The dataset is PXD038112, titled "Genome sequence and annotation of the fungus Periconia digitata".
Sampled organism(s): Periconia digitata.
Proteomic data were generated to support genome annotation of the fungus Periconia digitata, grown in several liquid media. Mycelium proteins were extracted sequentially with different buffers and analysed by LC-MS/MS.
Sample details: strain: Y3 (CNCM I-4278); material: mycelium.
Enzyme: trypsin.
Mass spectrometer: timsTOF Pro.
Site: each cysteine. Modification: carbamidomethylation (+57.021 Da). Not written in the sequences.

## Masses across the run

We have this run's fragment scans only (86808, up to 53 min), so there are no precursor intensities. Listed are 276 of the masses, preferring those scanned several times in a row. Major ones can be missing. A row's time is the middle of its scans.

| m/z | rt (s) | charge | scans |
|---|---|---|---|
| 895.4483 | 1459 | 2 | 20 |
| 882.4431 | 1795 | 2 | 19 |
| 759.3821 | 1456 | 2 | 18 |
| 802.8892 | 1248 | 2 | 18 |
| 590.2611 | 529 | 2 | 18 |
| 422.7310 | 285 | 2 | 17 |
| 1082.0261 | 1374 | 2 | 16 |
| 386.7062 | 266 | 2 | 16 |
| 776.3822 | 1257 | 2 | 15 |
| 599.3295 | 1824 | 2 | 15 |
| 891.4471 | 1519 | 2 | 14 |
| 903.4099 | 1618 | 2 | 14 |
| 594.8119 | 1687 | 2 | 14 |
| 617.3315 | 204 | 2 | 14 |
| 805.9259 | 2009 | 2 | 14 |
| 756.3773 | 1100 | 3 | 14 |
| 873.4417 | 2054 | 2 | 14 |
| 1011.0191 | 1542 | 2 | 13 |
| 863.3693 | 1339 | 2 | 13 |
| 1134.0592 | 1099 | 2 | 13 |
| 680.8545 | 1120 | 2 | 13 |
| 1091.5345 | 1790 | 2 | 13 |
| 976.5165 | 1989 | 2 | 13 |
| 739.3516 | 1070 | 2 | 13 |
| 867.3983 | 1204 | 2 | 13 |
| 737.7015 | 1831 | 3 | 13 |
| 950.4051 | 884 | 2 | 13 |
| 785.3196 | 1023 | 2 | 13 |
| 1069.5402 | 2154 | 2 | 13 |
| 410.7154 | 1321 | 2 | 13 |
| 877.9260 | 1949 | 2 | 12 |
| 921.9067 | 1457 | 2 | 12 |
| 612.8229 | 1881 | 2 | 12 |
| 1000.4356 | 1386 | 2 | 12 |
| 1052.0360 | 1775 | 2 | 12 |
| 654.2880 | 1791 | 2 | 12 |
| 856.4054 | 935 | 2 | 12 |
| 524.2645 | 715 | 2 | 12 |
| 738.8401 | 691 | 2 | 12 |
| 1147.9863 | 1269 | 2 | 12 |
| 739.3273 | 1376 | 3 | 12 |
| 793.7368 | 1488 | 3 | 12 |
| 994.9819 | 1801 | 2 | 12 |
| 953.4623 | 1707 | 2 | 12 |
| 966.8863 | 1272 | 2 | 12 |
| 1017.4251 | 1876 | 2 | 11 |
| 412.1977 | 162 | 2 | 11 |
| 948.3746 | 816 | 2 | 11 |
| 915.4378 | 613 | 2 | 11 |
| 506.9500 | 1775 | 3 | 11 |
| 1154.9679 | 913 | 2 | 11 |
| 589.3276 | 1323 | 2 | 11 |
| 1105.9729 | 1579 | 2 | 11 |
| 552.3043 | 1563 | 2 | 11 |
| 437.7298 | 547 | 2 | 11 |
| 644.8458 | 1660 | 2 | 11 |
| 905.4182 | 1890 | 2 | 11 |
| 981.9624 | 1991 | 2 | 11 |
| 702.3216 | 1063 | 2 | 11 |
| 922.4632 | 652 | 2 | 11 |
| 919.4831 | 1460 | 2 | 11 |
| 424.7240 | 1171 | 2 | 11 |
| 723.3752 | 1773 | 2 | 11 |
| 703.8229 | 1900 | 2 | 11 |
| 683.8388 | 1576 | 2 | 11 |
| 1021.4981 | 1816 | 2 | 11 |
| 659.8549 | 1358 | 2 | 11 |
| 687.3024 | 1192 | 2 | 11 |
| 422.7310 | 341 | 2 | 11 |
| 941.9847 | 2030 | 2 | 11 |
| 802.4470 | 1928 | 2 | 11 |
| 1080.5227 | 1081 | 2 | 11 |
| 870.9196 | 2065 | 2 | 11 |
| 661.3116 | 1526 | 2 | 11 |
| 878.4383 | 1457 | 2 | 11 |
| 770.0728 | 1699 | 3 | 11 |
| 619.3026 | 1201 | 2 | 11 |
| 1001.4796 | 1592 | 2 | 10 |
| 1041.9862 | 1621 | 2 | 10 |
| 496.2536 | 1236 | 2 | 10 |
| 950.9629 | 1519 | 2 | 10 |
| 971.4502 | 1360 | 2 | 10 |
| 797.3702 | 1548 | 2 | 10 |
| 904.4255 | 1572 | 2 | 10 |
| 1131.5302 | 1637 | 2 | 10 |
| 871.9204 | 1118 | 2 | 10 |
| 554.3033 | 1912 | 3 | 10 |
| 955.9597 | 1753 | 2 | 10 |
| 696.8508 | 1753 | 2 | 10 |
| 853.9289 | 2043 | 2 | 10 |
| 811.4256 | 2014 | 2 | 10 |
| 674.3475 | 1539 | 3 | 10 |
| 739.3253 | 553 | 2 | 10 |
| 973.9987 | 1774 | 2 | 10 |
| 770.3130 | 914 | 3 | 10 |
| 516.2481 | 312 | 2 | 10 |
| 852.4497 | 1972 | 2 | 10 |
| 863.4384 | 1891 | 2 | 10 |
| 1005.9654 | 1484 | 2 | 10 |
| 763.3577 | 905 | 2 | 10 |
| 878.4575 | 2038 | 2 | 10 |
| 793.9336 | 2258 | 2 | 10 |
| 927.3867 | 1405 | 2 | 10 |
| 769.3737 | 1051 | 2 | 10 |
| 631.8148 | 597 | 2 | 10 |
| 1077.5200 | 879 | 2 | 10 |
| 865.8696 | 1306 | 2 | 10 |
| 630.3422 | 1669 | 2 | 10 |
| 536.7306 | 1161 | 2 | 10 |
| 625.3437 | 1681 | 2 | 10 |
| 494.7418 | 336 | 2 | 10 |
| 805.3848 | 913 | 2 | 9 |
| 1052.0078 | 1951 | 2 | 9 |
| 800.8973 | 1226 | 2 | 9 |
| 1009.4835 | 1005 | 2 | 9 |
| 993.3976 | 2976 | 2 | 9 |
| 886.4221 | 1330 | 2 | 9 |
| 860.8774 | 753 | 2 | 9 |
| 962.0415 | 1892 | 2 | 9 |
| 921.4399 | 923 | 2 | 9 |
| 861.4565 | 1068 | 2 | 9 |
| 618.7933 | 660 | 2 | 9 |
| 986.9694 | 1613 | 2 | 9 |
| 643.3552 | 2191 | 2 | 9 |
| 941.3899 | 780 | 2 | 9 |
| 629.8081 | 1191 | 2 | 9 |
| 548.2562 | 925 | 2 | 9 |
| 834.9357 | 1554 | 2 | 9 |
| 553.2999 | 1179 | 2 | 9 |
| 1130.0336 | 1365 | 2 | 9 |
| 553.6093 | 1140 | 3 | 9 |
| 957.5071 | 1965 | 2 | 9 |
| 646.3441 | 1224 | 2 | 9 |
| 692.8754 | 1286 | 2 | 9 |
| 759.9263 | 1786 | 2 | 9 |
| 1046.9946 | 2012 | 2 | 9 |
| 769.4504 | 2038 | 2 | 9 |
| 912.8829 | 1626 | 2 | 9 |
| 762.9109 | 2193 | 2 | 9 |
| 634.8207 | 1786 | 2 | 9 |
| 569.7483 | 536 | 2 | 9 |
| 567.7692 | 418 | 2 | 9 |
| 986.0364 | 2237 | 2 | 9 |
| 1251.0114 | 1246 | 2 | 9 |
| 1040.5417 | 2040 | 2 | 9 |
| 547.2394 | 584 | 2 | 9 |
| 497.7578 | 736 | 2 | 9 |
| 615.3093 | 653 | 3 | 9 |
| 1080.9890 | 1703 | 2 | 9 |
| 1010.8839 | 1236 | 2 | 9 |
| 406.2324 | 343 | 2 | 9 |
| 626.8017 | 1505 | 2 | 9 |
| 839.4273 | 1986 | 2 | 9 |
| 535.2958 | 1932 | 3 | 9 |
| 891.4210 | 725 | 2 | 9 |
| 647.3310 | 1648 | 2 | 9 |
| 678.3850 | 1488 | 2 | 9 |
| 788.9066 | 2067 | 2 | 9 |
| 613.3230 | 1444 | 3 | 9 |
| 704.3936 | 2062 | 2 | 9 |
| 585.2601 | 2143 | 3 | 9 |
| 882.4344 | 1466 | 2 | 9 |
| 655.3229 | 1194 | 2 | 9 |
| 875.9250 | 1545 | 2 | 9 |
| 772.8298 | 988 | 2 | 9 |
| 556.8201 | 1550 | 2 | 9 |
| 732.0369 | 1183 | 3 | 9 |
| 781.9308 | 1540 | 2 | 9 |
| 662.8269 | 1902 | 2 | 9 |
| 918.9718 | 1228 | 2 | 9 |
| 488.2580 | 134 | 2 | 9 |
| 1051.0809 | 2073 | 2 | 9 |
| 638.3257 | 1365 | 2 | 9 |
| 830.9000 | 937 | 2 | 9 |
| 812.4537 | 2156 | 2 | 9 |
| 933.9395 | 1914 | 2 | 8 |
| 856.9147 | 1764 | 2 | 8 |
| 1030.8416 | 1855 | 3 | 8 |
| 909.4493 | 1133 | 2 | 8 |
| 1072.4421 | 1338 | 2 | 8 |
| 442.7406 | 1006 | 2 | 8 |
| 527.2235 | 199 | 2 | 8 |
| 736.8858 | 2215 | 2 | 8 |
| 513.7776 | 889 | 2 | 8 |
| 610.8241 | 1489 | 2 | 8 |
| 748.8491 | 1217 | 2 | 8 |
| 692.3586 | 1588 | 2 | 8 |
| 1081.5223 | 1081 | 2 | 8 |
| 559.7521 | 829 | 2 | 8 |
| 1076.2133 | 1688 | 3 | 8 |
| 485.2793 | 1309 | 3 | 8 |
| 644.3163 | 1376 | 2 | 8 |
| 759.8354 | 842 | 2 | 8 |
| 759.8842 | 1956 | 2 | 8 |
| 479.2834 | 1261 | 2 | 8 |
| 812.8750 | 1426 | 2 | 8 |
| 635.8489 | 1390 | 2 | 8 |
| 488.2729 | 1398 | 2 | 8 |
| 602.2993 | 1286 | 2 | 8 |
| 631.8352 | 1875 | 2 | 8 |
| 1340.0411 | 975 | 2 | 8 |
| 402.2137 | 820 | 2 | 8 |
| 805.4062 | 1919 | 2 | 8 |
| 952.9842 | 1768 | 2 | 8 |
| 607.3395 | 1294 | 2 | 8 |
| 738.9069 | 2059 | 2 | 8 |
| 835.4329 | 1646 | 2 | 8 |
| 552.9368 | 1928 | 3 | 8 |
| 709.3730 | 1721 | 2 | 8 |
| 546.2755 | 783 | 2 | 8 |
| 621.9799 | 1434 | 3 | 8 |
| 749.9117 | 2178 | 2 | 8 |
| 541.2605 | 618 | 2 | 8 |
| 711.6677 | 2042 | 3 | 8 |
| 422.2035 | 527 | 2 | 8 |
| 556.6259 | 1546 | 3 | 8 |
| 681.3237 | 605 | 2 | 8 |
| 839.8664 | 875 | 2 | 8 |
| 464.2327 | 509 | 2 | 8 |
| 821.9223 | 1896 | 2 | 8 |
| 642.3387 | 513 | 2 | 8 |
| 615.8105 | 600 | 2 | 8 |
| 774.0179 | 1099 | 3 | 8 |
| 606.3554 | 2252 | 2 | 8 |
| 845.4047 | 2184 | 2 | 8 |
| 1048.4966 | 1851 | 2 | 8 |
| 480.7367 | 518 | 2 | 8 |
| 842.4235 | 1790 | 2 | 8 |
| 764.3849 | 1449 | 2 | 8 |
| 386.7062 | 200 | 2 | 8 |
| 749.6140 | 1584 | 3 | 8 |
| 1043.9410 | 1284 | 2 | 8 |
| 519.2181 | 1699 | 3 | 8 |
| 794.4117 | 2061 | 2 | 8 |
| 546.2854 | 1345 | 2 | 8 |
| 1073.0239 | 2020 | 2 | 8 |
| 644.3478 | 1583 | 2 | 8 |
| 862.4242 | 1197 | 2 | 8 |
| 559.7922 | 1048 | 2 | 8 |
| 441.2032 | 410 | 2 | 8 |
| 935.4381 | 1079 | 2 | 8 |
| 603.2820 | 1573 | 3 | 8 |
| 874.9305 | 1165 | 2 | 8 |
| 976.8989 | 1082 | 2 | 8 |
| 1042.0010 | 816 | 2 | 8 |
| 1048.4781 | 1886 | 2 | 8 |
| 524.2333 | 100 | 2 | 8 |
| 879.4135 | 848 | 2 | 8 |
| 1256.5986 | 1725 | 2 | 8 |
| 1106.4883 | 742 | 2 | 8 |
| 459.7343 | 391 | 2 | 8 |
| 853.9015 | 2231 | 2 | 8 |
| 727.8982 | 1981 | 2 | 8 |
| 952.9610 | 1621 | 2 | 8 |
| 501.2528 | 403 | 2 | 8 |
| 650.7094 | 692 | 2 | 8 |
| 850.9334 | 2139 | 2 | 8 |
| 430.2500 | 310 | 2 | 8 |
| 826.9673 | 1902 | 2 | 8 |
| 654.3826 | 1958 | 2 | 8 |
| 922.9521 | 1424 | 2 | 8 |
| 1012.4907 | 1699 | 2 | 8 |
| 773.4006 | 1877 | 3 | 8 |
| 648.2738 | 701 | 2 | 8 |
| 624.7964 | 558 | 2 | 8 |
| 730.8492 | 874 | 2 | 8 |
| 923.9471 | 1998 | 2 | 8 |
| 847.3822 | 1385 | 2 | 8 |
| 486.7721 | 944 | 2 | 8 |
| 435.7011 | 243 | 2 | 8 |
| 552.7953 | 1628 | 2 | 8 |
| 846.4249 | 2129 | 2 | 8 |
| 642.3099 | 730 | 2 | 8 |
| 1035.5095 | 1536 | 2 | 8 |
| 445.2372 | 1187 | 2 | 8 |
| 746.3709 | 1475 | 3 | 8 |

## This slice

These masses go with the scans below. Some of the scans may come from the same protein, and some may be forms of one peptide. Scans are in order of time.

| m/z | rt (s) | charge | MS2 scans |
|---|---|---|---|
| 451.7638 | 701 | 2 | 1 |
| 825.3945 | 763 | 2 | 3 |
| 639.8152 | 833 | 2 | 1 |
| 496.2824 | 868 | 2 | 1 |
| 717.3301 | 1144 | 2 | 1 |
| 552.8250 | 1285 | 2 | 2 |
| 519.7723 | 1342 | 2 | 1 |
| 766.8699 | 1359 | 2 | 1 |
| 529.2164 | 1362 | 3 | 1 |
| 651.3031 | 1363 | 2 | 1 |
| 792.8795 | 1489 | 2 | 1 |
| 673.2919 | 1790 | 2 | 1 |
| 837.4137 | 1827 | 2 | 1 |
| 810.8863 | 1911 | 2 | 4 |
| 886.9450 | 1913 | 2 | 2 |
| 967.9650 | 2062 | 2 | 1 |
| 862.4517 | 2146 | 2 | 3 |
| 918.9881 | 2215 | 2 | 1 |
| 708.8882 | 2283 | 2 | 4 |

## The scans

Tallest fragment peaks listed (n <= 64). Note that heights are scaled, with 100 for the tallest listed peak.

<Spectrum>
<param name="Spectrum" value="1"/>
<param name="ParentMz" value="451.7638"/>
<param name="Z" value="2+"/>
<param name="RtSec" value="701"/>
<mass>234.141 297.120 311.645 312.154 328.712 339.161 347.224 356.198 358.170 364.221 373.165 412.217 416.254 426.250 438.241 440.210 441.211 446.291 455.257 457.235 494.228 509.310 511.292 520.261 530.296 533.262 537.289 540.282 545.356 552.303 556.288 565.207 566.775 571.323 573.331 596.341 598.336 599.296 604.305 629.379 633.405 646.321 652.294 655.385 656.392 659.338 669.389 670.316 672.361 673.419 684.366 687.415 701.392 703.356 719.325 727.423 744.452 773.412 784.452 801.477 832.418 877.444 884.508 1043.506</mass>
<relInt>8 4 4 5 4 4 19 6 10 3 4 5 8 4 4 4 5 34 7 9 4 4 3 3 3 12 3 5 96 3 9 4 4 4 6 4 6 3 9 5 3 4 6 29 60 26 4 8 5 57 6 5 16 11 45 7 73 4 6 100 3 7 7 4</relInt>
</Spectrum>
What it could be: {"TGAQVVLSK": "99%"}
From: T-complex protein 1 subunit eta (PDIGIT_LOCUS12057, A0A9W4UQ31)
Fragment matches: 234.141 [y2]; 347.224 [y3]; 446.291 [y4]; 545.356 [y5]; 673.419 [y6]; 744.452 [y7]; 801.477 [y8]; 358.170 [b4]; 457.235 [b5]; 669.389 [b7]; 656.392 [y6-NH3]; 727.423 [y7-NH3]; 364.221 [y7-NH3++]; 784.452 [y8-NH3]; 440.210 [b5-NH3]

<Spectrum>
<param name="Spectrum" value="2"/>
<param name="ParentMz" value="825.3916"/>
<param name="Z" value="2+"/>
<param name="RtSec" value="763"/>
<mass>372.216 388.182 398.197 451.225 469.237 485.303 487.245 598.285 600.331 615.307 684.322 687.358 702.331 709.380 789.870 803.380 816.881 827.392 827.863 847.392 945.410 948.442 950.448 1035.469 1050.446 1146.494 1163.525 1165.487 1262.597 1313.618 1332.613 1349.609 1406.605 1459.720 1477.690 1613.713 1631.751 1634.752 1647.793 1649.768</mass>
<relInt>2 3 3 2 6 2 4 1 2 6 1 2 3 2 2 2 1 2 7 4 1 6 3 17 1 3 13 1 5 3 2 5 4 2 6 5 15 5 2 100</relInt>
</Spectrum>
What it could be: {"ATGASVQSTCSDIQPK": "99%"}
From: T-complex protein 1 subunit eta (PDIGIT_LOCUS12057, A0A9W4UQ31)
Fragment matches: 372.216 [y3]; 485.303 [y4]; 600.331 [y5]; 687.358 [y6]; 847.392 [y7]; 948.442 [y8]; 1035.469 [y9]; 1163.525 [y10]; 1262.597 [y11]; 1349.609 [y12]; 1477.690 [y14]; 789.870 [y15++]; 388.182 [b5]; 487.245 [b6]; 615.307 [b7]; 702.331 [b8]; 803.380 [b9]; 1050.446 [b11]; 1165.487 [b12]; 1406.605 [b14]; 1146.494 [y10-NH3]; 1332.613 [y12-NH3]; 469.237 [b6-H2O]; 598.285 [b7-NH3]; 684.322 [b8-H2O]; 945.410 [b10-H2O]; 816.881 [p-NH3++]; 1649.768 [p]

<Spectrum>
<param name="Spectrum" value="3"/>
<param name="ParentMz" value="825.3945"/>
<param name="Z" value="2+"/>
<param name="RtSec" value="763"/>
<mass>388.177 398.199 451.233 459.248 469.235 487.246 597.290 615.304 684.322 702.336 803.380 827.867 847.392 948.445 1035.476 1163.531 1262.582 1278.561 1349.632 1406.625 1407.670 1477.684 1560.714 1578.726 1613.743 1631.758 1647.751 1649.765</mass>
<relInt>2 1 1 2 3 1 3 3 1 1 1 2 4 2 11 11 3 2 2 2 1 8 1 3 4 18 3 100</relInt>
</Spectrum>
Same precursor as scan 2 and at about the same time. Recurring here: that scan's b14, y7, y8, y9, y10, y11, y12 and y14.
What it could be: {"ATGASVQSTCSDIQPK": "99%"}
From: T-complex protein 1 subunit eta (PDIGIT_LOCUS12057, A0A9W4UQ31)
Fragment matches: 847.392 [y7]; 948.445 [y8]; 1035.476 [y9]; 1163.531 [y10]; 1262.582 [y11]; 1349.632 [y12]; 1477.684 [y14]; 1578.726 [y15]; 388.177 [b5]; 487.246 [b6]; 615.304 [b7]; 702.336 [b8]; 803.380 [b9]; 1278.561 [b13]; 1406.625 [b14]; 1560.714 [y15-H2O]; 469.235 [b6-H2O]; 597.290 [b7-H2O]; 684.322 [b8-H2O]; 1649.765 [p]

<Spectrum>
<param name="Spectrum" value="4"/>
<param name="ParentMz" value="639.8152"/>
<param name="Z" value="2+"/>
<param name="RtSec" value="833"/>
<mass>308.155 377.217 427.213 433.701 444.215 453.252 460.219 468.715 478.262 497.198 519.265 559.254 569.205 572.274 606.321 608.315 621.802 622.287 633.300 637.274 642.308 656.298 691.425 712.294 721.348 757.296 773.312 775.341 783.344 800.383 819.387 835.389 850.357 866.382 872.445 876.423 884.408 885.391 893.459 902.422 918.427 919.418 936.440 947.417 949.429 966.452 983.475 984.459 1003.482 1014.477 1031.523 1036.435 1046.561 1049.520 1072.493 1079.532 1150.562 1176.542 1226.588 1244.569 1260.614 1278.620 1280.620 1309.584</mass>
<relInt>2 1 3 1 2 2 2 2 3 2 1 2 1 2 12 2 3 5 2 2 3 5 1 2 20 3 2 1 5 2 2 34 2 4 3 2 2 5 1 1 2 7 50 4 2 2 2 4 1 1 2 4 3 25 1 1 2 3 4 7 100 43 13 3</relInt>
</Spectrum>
What it could be: {"QTITNDGATVMK": "99%"}
From: T-complex protein 1 subunit eta (PDIGIT_LOCUS12057, A0A9W4UQ31)
Fragment matches: 377.217 [y3]; 478.262 [y4]; 606.321 [y6]; 721.348 [y7]; 835.389 [y8]; 936.440 [y9]; 468.715 [y9++]; 1049.520 [y10]; 1150.562 [y11]; 902.422 [b9]; 918.427 [y9-H2O]; 919.418 [y9-NH3]; 427.213 [b4-NH3]; 884.408 [b9-H2O]; 885.391 [b9-NH3]; 983.475 [b10-H2O]; 984.459 [b10-NH3]; 1278.620 [p]

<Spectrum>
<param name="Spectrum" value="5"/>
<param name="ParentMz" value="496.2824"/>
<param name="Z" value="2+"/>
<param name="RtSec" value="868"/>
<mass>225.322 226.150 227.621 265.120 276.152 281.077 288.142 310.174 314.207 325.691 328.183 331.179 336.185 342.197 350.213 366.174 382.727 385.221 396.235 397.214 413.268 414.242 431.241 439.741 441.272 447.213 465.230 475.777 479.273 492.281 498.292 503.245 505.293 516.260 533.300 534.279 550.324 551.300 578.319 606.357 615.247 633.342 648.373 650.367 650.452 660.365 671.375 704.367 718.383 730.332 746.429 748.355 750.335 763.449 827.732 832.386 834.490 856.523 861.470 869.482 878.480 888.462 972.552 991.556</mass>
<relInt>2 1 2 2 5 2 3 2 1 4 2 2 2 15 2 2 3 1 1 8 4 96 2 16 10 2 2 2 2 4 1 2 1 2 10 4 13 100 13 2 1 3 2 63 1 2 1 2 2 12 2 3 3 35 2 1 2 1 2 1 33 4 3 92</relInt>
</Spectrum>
What it could be: {"LDIVHPAAR": "99%"}
From: T-complex protein 1 subunit eta (PDIGIT_LOCUS12057, A0A9W4UQ31)
Fragment matches: 414.242 [y4]; 551.300 [y5]; 276.152 [y5++]; 650.367 [y6]; 325.691 [y6++]; 763.449 [y7]; 878.480 [y8]; 439.741 [y8++]; 342.197 [b3]; 441.272 [b4]; 578.319 [b5]; 746.429 [b7]; 397.214 [y4-NH3]; 534.279 [y5-NH3]; 633.342 [y6-NH3]; 861.470 [y8-NH3]; 431.241 [y8-NH3++]; 314.207 [a3]; 991.556 [p]; 328.183 [internal DIV]; 350.213 [internal IVH]

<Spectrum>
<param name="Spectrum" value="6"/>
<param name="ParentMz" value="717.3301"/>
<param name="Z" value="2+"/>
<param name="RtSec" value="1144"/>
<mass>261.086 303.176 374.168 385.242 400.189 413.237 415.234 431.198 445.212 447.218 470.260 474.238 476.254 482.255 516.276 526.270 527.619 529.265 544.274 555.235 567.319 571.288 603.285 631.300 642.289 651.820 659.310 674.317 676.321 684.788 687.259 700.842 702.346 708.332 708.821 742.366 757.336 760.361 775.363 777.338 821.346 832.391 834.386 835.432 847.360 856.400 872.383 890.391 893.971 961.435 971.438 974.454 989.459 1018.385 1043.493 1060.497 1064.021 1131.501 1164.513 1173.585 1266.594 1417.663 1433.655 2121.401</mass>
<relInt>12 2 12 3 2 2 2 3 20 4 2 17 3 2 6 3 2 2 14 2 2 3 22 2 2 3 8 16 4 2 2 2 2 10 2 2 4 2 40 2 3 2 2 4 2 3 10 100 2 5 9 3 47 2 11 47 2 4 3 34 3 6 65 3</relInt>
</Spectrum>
What it could be: {"MEIAVDTAEGNQR": "99%"}
From: T-complex protein 1 subunit eta (PDIGIT_LOCUS12057, A0A9W4UQ31)
Fragment matches: 303.176 [y2]; 474.238 [y4]; 603.285 [y5]; 674.317 [y6]; 775.363 [y7]; 890.391 [y8]; 989.459 [y9]; 1060.497 [y10]; 1173.585 [y11]; 651.820 [y12++]; 261.086 [b2]; 374.168 [b3]; 445.212 [b4]; 544.274 [b5]; 659.310 [b6]; 760.361 [b7]; 1131.501 [b11]; 400.189 [y3-NH3]; 872.383 [y8-H2O]; 971.438 [y9-H2O]; 1043.493 [y10-NH3]; 526.270 [b5-H2O]; 708.332 [p-H2O++]; 708.821 [p-NH3++]; 1433.655 [p]; 413.237 [internal EIAV]

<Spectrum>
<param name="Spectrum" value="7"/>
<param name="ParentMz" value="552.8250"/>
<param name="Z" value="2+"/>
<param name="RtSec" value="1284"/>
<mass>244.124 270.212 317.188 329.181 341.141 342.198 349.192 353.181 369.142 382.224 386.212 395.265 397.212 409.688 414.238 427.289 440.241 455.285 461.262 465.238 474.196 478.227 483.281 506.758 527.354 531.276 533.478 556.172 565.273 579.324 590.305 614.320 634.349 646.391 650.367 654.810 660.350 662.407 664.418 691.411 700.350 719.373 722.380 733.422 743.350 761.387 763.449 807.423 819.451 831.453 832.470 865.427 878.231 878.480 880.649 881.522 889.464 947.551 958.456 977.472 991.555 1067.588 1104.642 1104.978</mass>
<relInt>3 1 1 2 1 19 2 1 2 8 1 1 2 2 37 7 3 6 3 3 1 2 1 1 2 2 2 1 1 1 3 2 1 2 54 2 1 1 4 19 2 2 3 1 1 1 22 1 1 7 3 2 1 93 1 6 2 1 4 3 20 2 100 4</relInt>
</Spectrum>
Compared with scan 5, the neutral mass is about 113.09 Da heavier. The peaks in common include scan 5's y4, y6, y7 and y8. Moved by the same mass, divided by the ion's charge: scan 5's b3 to 455.285 (b4 here), b5 to 691.411 (b6 here), y6++ to 382.224 (y7++ here).
What it could be: {"LLDIVHPAAR": "99%"}
From: T-complex protein 1 subunit eta (PDIGIT_LOCUS12057, A0A9W4UQ31)
Fragment matches: 317.188 [y3]; 414.238 [y4]; 650.367 [y6]; 763.449 [y7]; 382.224 [y7++]; 878.480 [y8]; 991.555 [y9]; 342.198 [b3]; 455.285 [b4]; 691.411 [b6]; 397.212 [y4-NH3]; 427.289 [a4]; 1104.642 [p]; 465.238 [internal DIVH]

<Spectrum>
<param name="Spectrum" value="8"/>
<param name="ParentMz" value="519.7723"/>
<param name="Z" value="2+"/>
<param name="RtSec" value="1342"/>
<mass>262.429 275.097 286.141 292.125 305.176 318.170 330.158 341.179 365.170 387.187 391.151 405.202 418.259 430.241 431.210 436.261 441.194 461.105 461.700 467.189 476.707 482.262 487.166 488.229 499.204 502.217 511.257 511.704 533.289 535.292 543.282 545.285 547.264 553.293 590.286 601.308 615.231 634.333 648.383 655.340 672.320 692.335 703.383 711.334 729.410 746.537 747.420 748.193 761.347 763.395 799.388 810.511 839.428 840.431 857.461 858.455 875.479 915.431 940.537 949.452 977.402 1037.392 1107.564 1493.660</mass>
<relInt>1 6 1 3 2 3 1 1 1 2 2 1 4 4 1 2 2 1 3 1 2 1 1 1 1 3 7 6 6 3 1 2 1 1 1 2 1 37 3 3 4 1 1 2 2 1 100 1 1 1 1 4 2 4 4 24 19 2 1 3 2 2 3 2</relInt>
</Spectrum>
What it could be: {"YQITDITGK": "99%"}
From: Signal peptidase subunit 3 (PDIGIT_LOCUS2695, A0A9W4U8M3)
Fragment matches: 305.176 [y3]; 418.259 [y4]; 533.289 [y5]; 634.333 [y6]; 747.420 [y7]; 875.479 [y8]; 292.125 [b2]; 405.202 [b3]; 729.410 [y7-H2O]; 857.461 [y8-H2O]; 858.455 [y8-NH3]; 275.097 [b2-NH3]; 511.257 [p-NH3++]; 431.210 [internal TDIT]

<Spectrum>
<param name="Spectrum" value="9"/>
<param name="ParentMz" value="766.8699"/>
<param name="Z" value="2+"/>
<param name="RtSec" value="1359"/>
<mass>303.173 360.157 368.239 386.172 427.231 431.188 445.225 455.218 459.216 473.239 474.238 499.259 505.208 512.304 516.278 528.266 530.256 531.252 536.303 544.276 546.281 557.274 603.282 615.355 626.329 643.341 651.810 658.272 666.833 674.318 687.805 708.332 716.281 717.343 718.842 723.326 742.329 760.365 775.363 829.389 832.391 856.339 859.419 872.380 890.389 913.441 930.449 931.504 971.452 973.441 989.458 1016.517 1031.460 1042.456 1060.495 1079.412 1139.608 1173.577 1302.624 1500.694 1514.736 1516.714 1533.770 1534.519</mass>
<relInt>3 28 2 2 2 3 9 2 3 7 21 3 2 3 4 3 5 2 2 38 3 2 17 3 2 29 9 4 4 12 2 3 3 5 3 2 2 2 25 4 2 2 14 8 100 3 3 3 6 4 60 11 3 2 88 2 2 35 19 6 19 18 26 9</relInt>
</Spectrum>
Relative to scan 6, this peptide measures about 99.08 Da heavier. Recurring here: scan 6's y5, y6, y7, y8, y9, y10, y11 and y12++. Moved by the same mass: scan 6's b2 to 360.157 (b3 here), b3 to 473.239 (b4 here), b5 to 643.341 (b6 here).
What it could be: {"VMEIAVDTAEGNQR": "99%"}
From: T-complex protein 1 subunit eta (PDIGIT_LOCUS12057, A0A9W4UQ31)
Fragment matches: 303.173 [y2]; 474.238 [y4]; 603.282 [y5]; 674.318 [y6]; 775.363 [y7]; 890.389 [y8]; 989.458 [y9]; 1060.495 [y10]; 1173.577 [y11]; 1302.624 [y12]; 651.810 [y12++]; 717.343 [y13++]; 360.157 [b3]; 473.239 [b4]; 544.276 [b5]; 643.341 [b6]; 859.419 [b8]; 930.449 [b9]; 872.380 [y8-H2O]; 971.452 [y9-H2O]; 708.332 [y13-H2O++]; 516.278 [a5]

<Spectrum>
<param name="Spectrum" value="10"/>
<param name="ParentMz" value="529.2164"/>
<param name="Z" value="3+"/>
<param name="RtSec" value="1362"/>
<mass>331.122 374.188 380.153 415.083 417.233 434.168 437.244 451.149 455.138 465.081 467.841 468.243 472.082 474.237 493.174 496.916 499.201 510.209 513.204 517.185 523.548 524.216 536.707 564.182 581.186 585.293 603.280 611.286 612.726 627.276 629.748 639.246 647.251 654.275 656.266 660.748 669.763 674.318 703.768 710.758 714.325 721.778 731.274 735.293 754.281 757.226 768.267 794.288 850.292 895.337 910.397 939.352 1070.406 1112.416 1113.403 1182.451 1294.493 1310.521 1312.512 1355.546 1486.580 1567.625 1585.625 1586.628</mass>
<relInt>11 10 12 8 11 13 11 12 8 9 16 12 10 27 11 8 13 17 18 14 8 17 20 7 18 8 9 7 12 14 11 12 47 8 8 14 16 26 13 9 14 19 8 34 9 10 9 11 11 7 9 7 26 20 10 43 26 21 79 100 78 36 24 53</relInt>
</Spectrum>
What it could be: {"VMEIAVDTAEGNQR and an iron(III) ion in place of three protons (+52.911 Da), position not fixed by the fragments": "30%", "none of these": "70%"}
From: T-complex protein 1 subunit eta (PDIGIT_LOCUS12057, A0A9W4UQ31), if the peptide is right
Fragment matches: 474.237 [y4]; 603.280 [y5]; 674.318 [y6]; 1113.403 [y10]; 1355.546 [y12]; 1486.580 [y13]; 1112.416 [b10]; 669.763 [y12-NH3++]; 735.293 [y13-NH3++]; 523.548 [p-NH3+++]

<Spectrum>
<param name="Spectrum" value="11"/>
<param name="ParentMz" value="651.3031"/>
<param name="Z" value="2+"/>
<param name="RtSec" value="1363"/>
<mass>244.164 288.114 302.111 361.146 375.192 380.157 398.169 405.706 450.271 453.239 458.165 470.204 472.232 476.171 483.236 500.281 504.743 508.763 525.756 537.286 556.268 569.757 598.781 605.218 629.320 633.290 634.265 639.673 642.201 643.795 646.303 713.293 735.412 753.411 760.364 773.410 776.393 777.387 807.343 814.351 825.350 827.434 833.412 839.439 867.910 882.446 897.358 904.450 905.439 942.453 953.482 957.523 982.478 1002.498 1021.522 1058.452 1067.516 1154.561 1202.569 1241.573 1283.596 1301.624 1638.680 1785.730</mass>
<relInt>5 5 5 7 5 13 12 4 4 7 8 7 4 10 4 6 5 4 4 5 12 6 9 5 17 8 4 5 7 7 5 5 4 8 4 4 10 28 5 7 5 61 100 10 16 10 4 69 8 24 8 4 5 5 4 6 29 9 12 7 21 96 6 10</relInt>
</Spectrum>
What it could be: {"FSYAGFEQQPK": "99%"}
From: T-complex protein 1 subunit eta (PDIGIT_LOCUS12057, A0A9W4UQ31)
Fragment matches: 244.164 [y2]; 500.281 [y4]; 629.320 [y5]; 776.393 [y6]; 833.412 [y7]; 904.450 [y8]; 1067.516 [y9]; 398.169 [b3]; 1058.452 [b9]; 380.157 [b3-H2O]

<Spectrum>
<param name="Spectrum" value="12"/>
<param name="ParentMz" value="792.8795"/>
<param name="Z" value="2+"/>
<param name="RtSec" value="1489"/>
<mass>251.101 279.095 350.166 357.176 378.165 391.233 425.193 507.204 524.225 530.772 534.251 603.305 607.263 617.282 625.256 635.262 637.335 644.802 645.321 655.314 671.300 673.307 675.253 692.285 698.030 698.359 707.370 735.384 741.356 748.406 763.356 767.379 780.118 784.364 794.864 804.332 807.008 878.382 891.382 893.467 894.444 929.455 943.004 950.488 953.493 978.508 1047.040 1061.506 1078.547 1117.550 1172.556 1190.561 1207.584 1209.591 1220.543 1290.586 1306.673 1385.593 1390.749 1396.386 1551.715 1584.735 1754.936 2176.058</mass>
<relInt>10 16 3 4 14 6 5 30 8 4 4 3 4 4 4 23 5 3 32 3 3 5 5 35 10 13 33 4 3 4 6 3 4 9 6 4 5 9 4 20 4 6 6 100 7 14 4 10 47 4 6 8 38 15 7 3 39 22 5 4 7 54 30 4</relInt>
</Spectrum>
What it could be: {"DYVEQGVSSQTIMK": "99%"}
From: T-complex protein 1 subunit eta (PDIGIT_LOCUS12057, A0A9W4UQ31)
Fragment matches: 391.233 [y3]; 707.370 [y6]; 893.467 [y8]; 950.488 [y9]; 1078.547 [y10]; 1207.584 [y11]; 279.095 [b2]; 378.165 [b3]; 507.204 [b4]; 635.262 [b5]; 692.285 [b6]; 878.382 [b8]; 603.305 [y5-NH3]; 530.772 [y10-H2O++]; 1190.561 [y11-NH3]; 645.321 [y12-NH3++]; 675.253 [b6-NH3]; 1290.586 [b12-NH3]; 251.101 [a2]; 350.166 [a3]; 607.263 [a5]; 784.364 [p-NH3++]; 1584.735 [p]; 357.176 [internal VEQ]

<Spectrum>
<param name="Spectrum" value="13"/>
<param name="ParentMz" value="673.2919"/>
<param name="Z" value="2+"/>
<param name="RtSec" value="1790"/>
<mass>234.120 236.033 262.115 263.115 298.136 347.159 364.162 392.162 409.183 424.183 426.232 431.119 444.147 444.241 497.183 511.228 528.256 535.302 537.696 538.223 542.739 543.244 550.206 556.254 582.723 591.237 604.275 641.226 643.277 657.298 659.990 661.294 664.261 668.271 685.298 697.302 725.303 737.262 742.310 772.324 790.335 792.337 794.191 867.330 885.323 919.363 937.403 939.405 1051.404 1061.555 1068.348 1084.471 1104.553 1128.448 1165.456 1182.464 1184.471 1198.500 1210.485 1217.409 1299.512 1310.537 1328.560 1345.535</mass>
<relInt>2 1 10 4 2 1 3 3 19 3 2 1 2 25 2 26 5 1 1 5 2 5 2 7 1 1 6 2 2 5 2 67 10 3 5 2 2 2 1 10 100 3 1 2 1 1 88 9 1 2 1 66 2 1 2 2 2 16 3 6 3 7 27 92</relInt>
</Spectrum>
What it could be: {"FNFFEGCPEAK": "99%"}
From: T-complex protein 1 subunit eta (PDIGIT_LOCUS12057, A0A9W4UQ31)
Fragment matches: 444.241 [y4]; 604.275 [y5]; 661.294 [y6]; 790.335 [y7]; 937.403 [y8]; 1084.471 [y9]; 542.739 [y9++]; 1198.500 [y10]; 262.115 [b2]; 409.183 [b3]; 556.254 [b4]; 685.298 [b5]; 742.310 [b6]; 1128.448 [b9]; 426.232 [y4-H2O]; 643.277 [y6-H2O]; 772.324 [y7-H2O]; 591.237 [y10-NH3++]; 392.162 [b3-NH3]; 668.271 [b5-NH3]; 725.303 [b6-NH3]; 885.323 [b7-NH3]; 1182.464 [b10-NH3]; 234.120 [a2]; 528.256 [a4]; 657.298 [a5]; 298.136 [internal PEA]; 424.183 [internal FFE]; 538.223 [internal NFFE]

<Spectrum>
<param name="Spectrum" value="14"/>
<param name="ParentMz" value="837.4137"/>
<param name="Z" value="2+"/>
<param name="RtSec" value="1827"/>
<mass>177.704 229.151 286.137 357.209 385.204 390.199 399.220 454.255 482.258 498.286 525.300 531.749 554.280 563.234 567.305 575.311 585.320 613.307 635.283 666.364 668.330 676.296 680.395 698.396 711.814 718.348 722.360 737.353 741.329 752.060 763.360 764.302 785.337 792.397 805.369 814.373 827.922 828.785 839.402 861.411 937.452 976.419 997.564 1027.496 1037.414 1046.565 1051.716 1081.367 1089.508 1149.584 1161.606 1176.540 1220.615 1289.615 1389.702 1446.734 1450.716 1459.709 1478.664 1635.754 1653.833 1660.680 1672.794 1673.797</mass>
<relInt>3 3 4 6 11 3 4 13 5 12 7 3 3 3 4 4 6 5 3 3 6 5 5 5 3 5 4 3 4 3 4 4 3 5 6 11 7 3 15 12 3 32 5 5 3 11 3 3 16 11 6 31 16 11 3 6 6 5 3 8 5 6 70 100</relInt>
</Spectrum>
What it could be: {"VDAVLSLDQDDLNEK": "99%"}
From: T-complex protein 1 subunit eta (PDIGIT_LOCUS12057, A0A9W4UQ31)
Fragment matches: 390.199 [y3]; 861.411 [y7]; 976.419 [y8]; 1089.508 [y9]; 1176.540 [y10]; 1289.615 [y11]; 1459.709 [y13]; 286.137 [b3]; 385.204 [b4]; 498.286 [b5]; 585.320 [b6]; 698.396 [b7]; 567.305 [b6-H2O]; 680.395 [b7-H2O]; 357.209 [a4]; 399.220 [internal DAVL]

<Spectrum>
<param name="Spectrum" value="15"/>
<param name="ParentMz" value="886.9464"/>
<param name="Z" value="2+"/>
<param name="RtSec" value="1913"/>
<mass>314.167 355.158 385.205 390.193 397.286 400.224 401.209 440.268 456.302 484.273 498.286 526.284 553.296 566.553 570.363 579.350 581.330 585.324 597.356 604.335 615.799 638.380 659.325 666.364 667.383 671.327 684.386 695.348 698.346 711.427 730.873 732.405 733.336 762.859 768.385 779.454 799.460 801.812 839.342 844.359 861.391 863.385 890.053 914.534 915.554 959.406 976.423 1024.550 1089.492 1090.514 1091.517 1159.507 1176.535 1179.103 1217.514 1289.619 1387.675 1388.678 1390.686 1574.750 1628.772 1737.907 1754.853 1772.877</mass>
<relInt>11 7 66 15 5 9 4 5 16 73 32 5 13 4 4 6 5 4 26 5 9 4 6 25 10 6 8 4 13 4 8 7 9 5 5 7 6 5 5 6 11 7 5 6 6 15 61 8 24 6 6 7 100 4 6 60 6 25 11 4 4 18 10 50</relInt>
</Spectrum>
Against scan 14, the neutral mass is about 99.07 Da heavier. The peaks in common include that scan's y3, y7, y8, y9, y10 and y11. Moved by the same mass: that scan's b3 to 385.205 (b4 here), b4 to 484.273 (b5 here), b5 to 597.356 (b6 here), b6 to 684.386 (b7 here).
What it could be: {"VVDAVLSLDQDDLNEK": "99%"}
From: T-complex protein 1 subunit eta (PDIGIT_LOCUS12057, A0A9W4UQ31)
Fragment matches: 390.193 [y3]; 733.336 [y6]; 861.391 [y7]; 976.423 [y8]; 1089.492 [y9]; 1176.535 [y10]; 1289.619 [y11]; 1388.678 [y12]; 1574.750 [y14]; 314.167 [b3]; 385.205 [b4]; 484.273 [b5]; 597.356 [b6]; 684.386 [b7]; 844.359 [y7-NH3]; 959.406 [y8-NH3]; 1159.507 [y10-NH3]; 579.350 [b6-H2O]; 666.364 [b7-H2O]; 779.454 [b8-H2O]; 1772.877 [p]

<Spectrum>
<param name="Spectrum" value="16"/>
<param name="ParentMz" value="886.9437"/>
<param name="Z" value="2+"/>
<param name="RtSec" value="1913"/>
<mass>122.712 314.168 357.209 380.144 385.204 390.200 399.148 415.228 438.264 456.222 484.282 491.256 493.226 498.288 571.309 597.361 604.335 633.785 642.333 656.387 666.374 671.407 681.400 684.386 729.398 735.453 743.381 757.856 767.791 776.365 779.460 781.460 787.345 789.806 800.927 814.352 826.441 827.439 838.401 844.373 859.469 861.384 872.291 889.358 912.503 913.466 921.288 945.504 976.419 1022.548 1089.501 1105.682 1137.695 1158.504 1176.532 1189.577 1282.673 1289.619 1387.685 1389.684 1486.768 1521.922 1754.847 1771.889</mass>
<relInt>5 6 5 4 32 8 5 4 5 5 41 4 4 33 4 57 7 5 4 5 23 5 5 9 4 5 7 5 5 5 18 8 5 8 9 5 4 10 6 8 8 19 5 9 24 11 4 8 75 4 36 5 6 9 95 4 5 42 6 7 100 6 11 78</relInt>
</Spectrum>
The same precursor as scan 15 and at about the same time. The peaks in common include that scan's b6, b7, y3, y7, y8, y9, y10 and y11.
What it could be: {"VVDAVLSLDQDDLNEK": "99%"}
From: T-complex protein 1 subunit eta (PDIGIT_LOCUS12057, A0A9W4UQ31)
Fragment matches: 390.200 [y3]; 861.384 [y7]; 976.419 [y8]; 1089.501 [y9]; 1176.532 [y10]; 1289.619 [y11]; 314.168 [b3]; 385.204 [b4]; 484.282 [b5]; 597.361 [b6]; 684.386 [b7]; 912.503 [b9]; 844.373 [y7-NH3]; 666.374 [b7-H2O]; 779.460 [b8-H2O]; 1022.548 [b10-H2O]; 357.209 [a4]

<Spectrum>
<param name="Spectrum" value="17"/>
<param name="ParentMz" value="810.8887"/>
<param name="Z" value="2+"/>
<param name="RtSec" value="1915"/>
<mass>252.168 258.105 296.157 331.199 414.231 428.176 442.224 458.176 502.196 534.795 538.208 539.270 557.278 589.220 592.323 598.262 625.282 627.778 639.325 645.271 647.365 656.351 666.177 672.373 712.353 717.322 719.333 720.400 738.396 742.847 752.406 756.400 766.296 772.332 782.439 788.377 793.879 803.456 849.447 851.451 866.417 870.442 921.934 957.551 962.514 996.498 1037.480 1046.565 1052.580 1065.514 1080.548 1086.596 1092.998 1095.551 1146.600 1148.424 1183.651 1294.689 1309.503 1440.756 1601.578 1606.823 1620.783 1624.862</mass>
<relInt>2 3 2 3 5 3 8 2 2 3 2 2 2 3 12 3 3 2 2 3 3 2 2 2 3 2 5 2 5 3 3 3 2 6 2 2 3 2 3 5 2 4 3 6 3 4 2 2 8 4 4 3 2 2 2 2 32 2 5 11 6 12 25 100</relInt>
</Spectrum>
What it could be: {"ALEGGQSEPFDFPVK": "60%", "none of these": "40%"}
From: Signal peptidase subunit 3 (PDIGIT_LOCUS2695, A0A9W4U8M3), if the peptide is right
Fragment matches: 752.406 [y6]; 849.447 [y7]; 1065.514 [y9]; 772.332 [b8]; 296.157 [b3-H2O]; 625.282 [b7-H2O]; 1620.783 [p]

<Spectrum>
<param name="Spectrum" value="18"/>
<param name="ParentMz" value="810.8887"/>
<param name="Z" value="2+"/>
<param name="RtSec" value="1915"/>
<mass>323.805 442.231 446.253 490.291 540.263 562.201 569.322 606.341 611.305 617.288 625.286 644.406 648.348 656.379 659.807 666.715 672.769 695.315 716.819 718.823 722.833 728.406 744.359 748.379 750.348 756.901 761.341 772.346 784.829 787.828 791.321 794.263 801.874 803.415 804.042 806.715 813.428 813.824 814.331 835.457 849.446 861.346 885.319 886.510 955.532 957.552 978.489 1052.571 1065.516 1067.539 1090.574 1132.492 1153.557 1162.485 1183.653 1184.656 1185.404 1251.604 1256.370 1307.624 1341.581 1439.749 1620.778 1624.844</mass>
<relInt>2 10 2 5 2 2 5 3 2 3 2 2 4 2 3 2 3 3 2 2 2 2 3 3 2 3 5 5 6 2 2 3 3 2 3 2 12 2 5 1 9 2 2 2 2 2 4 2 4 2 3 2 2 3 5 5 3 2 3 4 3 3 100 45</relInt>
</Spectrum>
What it could be: {"ALEGGQSEPFDFPVK": "90%"}
From: Signal peptidase subunit 3 (PDIGIT_LOCUS2695, A0A9W4U8M3)
Fragment matches: 849.446 [y7]; 978.489 [y8]; 1065.516 [y9]; 1307.624 [y12]; 772.346 [b8]; 617.288 [y11-NH3++]; 625.286 [b7-H2O]; 1620.778 [p]

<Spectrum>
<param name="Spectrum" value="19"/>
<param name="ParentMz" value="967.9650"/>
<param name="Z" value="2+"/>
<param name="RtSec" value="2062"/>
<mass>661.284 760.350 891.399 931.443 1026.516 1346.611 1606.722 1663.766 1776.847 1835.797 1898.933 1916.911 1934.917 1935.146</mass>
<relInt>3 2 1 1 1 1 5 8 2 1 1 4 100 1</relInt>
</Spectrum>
What it could be: {"GTLGPYGGDLLMVDENQR": "90%"}
From: T-complex protein 1 subunit eta (PDIGIT_LOCUS12057, A0A9W4UQ31)
Fragment matches: 661.284 [y5]; 760.350 [y6]; 891.399 [y7]; 1346.611 [y12]; 1606.722 [y14]; 1663.766 [y15]; 1776.847 [y16]; 931.443 [b10]; 1026.516 [b11-H2O]; 1934.917 [p]

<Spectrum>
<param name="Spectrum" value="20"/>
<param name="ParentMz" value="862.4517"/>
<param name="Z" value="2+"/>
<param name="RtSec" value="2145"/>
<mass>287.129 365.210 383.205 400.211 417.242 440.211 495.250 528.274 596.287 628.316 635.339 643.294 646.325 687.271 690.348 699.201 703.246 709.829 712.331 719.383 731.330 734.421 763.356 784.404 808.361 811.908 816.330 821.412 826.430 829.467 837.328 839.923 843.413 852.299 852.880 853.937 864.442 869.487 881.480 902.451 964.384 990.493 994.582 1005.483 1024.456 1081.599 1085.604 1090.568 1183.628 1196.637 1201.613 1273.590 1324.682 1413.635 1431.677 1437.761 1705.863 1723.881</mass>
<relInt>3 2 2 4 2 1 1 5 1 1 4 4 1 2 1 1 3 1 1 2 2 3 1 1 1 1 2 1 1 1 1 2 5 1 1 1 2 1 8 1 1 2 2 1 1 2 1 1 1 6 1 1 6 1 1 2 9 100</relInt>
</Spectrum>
What it could be: {"TGGALQDSLFVNGVAFK": "99%"}
From: T-complex protein 1 subunit eta (PDIGIT_LOCUS12057, A0A9W4UQ31)
Fragment matches: 365.210 [y3]; 635.339 [y6]; 734.421 [y7]; 881.480 [y8]; 994.582 [y9]; 1081.599 [y10]; 1196.637 [y11]; 1324.682 [y12]; 1437.761 [y13]; 719.383 [y13++]; 287.129 [b4]; 400.211 [b5]; 528.274 [b6]; 643.294 [b7]; 843.413 [b9]; 990.493 [b10]; 864.442 [y8-NH3]; 712.331 [b8-H2O]; 853.937 [p-NH3++]; 1723.881 [p]

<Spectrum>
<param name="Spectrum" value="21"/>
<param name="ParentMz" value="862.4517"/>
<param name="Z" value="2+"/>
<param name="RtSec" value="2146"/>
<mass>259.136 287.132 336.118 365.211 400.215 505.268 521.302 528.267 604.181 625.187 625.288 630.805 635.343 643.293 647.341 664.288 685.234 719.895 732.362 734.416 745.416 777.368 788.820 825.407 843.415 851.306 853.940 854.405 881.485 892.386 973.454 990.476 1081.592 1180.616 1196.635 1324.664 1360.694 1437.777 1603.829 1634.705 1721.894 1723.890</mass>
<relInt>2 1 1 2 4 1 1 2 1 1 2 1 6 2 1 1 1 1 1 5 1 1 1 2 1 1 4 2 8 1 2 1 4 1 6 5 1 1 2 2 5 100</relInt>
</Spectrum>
Same precursor as scan 20 and at about the same time. The peaks in common include that scan's y3, y6, y7, y8, y10, y11, y12 and y13.
What it could be: {"TGGALQDSLFVNGVAFK": "99%"}
From: T-complex protein 1 subunit eta (PDIGIT_LOCUS12057, A0A9W4UQ31)
Fragment matches: 365.211 [y3]; 521.302 [y5]; 635.343 [y6]; 734.416 [y7]; 881.485 [y8]; 1081.592 [y10]; 1196.635 [y11]; 1324.664 [y12]; 1437.777 [y13]; 287.132 [b4]; 400.215 [b5]; 528.267 [b6]; 643.293 [b7]; 843.415 [b9]; 990.476 [b10]; 625.288 [b7-H2O]; 825.407 [b9-H2O]; 973.454 [b10-NH3]; 259.136 [a4]; 853.940 [p-NH3++]; 1723.890 [p]

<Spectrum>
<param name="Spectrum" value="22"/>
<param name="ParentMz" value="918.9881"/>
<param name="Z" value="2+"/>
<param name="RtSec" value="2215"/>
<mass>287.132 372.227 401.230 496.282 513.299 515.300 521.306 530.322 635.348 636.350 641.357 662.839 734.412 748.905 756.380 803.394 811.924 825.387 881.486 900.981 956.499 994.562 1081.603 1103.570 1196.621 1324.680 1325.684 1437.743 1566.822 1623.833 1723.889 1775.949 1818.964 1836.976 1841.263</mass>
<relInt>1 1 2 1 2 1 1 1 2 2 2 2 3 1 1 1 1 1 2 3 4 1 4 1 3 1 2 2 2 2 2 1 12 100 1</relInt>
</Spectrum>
Relative to scan 20, the neutral mass is about 113.07 Da heavier. Shared peaks include that scan's y6, y7, y8, y9, y10, y11, y12 and y13. Shifted by that mass: scan 20's b6 to 641.357 (b7 here), b7 to 756.380 (b8 here), b9 to 956.499 (b10 here), b10 to 1103.570 (b11 here).
What it could be: {"ITGGALQDSLFVNGVAFK": "99%"}
From: T-complex protein 1 subunit eta (PDIGIT_LOCUS12057, A0A9W4UQ31)
Fragment matches: 521.306 [y5]; 635.348 [y6]; 734.412 [y7]; 881.486 [y8]; 994.562 [y9]; 1081.603 [y10]; 1196.621 [y11]; 1324.680 [y12]; 662.839 [y12++]; 1437.743 [y13]; 811.924 [y16++]; 1723.889 [y17]; 513.299 [b6]; 641.357 [b7]; 756.380 [b8]; 956.499 [b10]; 1103.570 [b11]; 1836.976 [p]

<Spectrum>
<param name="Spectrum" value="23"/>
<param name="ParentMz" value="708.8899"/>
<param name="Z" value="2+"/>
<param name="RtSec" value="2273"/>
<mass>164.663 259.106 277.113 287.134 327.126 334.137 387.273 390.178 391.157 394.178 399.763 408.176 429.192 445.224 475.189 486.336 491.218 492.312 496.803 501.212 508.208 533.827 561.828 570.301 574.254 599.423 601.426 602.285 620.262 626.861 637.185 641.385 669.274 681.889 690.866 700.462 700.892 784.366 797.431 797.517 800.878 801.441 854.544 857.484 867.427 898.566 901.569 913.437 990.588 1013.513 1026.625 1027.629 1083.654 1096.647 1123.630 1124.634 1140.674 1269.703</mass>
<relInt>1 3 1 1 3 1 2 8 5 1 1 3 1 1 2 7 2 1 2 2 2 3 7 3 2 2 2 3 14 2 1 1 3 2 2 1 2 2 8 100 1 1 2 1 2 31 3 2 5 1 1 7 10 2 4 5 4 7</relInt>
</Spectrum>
What it could be: {"(+42.01)-SFGGQTPTIVVLR": "99%"}
From: T-complex protein 1 subunit eta (PDIGIT_LOCUS12057, A0A9W4UQ31)
Fragment matches: 387.273 [y3]; 486.336 [y4]; 599.423 [y5]; 700.462 [y6]; 797.517 [y7]; 898.566 [y8]; 1026.625 [y9]; 1083.654 [y10]; 1140.674 [y11]; 277.113 [b2]; 334.137 [b3]; 391.157 [b4]; 620.262 [b6]; 1123.630 [y11-NH3]; 561.828 [y11-H2O++]; 1269.703 [y12-H2O]; 259.106 [b2-H2O]; 501.212 [b5-H2O]; 913.437 [b9-H2O]; 287.134 [internal GQT]; 1124.634 [y11-NH3 M+1]

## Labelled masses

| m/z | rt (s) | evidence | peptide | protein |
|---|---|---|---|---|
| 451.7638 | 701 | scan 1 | TGAQVVLSK | T-complex protein 1 subunit eta (A0A9W4UQ31) |
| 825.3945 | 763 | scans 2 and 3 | ATGASVQSTCSDIQPK | T-complex protein 1 subunit eta (A0A9W4UQ31) |
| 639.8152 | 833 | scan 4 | QTITNDGATVMK | T-complex protein 1 subunit eta (A0A9W4UQ31) |
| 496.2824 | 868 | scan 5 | LDIVHPAAR | T-complex protein 1 subunit eta (A0A9W4UQ31) |
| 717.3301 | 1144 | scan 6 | MEIAVDTAEGNQR | T-complex protein 1 subunit eta (A0A9W4UQ31) |
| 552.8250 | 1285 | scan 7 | LLDIVHPAAR | T-complex protein 1 subunit eta (A0A9W4UQ31) |
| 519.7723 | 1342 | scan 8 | YQITDITGK | Signal peptidase subunit 3 (A0A9W4U8M3) |
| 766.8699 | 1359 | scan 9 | VMEIAVDTAEGNQR | T-complex protein 1 subunit eta (A0A9W4UQ31) |
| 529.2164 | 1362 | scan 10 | VMEIAVDTAEGNQR with an iron(III) ion in place of three protons (+52.911 Da) (unlocalised) (only a guess) | T-complex protein 1 subunit eta (A0A9W4UQ31), if the peptide is right |
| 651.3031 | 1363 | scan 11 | FSYAGFEQQPK | T-complex protein 1 subunit eta (A0A9W4UQ31) |
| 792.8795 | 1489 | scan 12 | DYVEQGVSSQTIMK | T-complex protein 1 subunit eta (A0A9W4UQ31) |
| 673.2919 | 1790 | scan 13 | FNFFEGCPEAK | T-complex protein 1 subunit eta (A0A9W4UQ31) |
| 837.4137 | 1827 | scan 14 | VDAVLSLDQDDLNEK | T-complex protein 1 subunit eta (A0A9W4UQ31) |
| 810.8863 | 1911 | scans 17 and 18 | ALEGGQSEPFDFPVK | Signal peptidase subunit 3 (A0A9W4U8M3) |
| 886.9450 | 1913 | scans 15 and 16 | VVDAVLSLDQDDLNEK | T-complex protein 1 subunit eta (A0A9W4UQ31) |
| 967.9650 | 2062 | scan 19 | GTLGPYGGDLLMVDENQR | T-complex protein 1 subunit eta (A0A9W4UQ31) |
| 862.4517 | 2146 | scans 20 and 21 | TGGALQDSLFVNGVAFK | T-complex protein 1 subunit eta (A0A9W4UQ31) |
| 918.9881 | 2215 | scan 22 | ITGGALQDSLFVNGVAFK | T-complex protein 1 subunit eta (A0A9W4UQ31) |
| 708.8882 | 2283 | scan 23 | (+42.01)-SFGGQTPTIVVLR | T-complex protein 1 subunit eta (A0A9W4UQ31) |

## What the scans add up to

- Scans 1, 2, 3, 4, 5, 6, 7, 9, 11, 12, 13, 14, 15, 16, 19, 20, 21, 22 and 23: 16 peptides of T-complex protein 1 subunit eta (PDIGIT_LOCUS12057, A0A9W4UQ31). These scans cover residues 2-14, 42-81, 114-127, 140-153, 180-195, 202-219, 222-232, 286-294, 327-342 and 360-370 of its 559 residues. Scan 10 may belong here too.
- Scans 8 and 18: 2 peptides of Signal peptidase subunit 3 (PDIGIT_LOCUS2695, A0A9W4U8M3). These scans cover residues 163-171 and 206-220 of its 249 residues. Scan 17 may belong here too.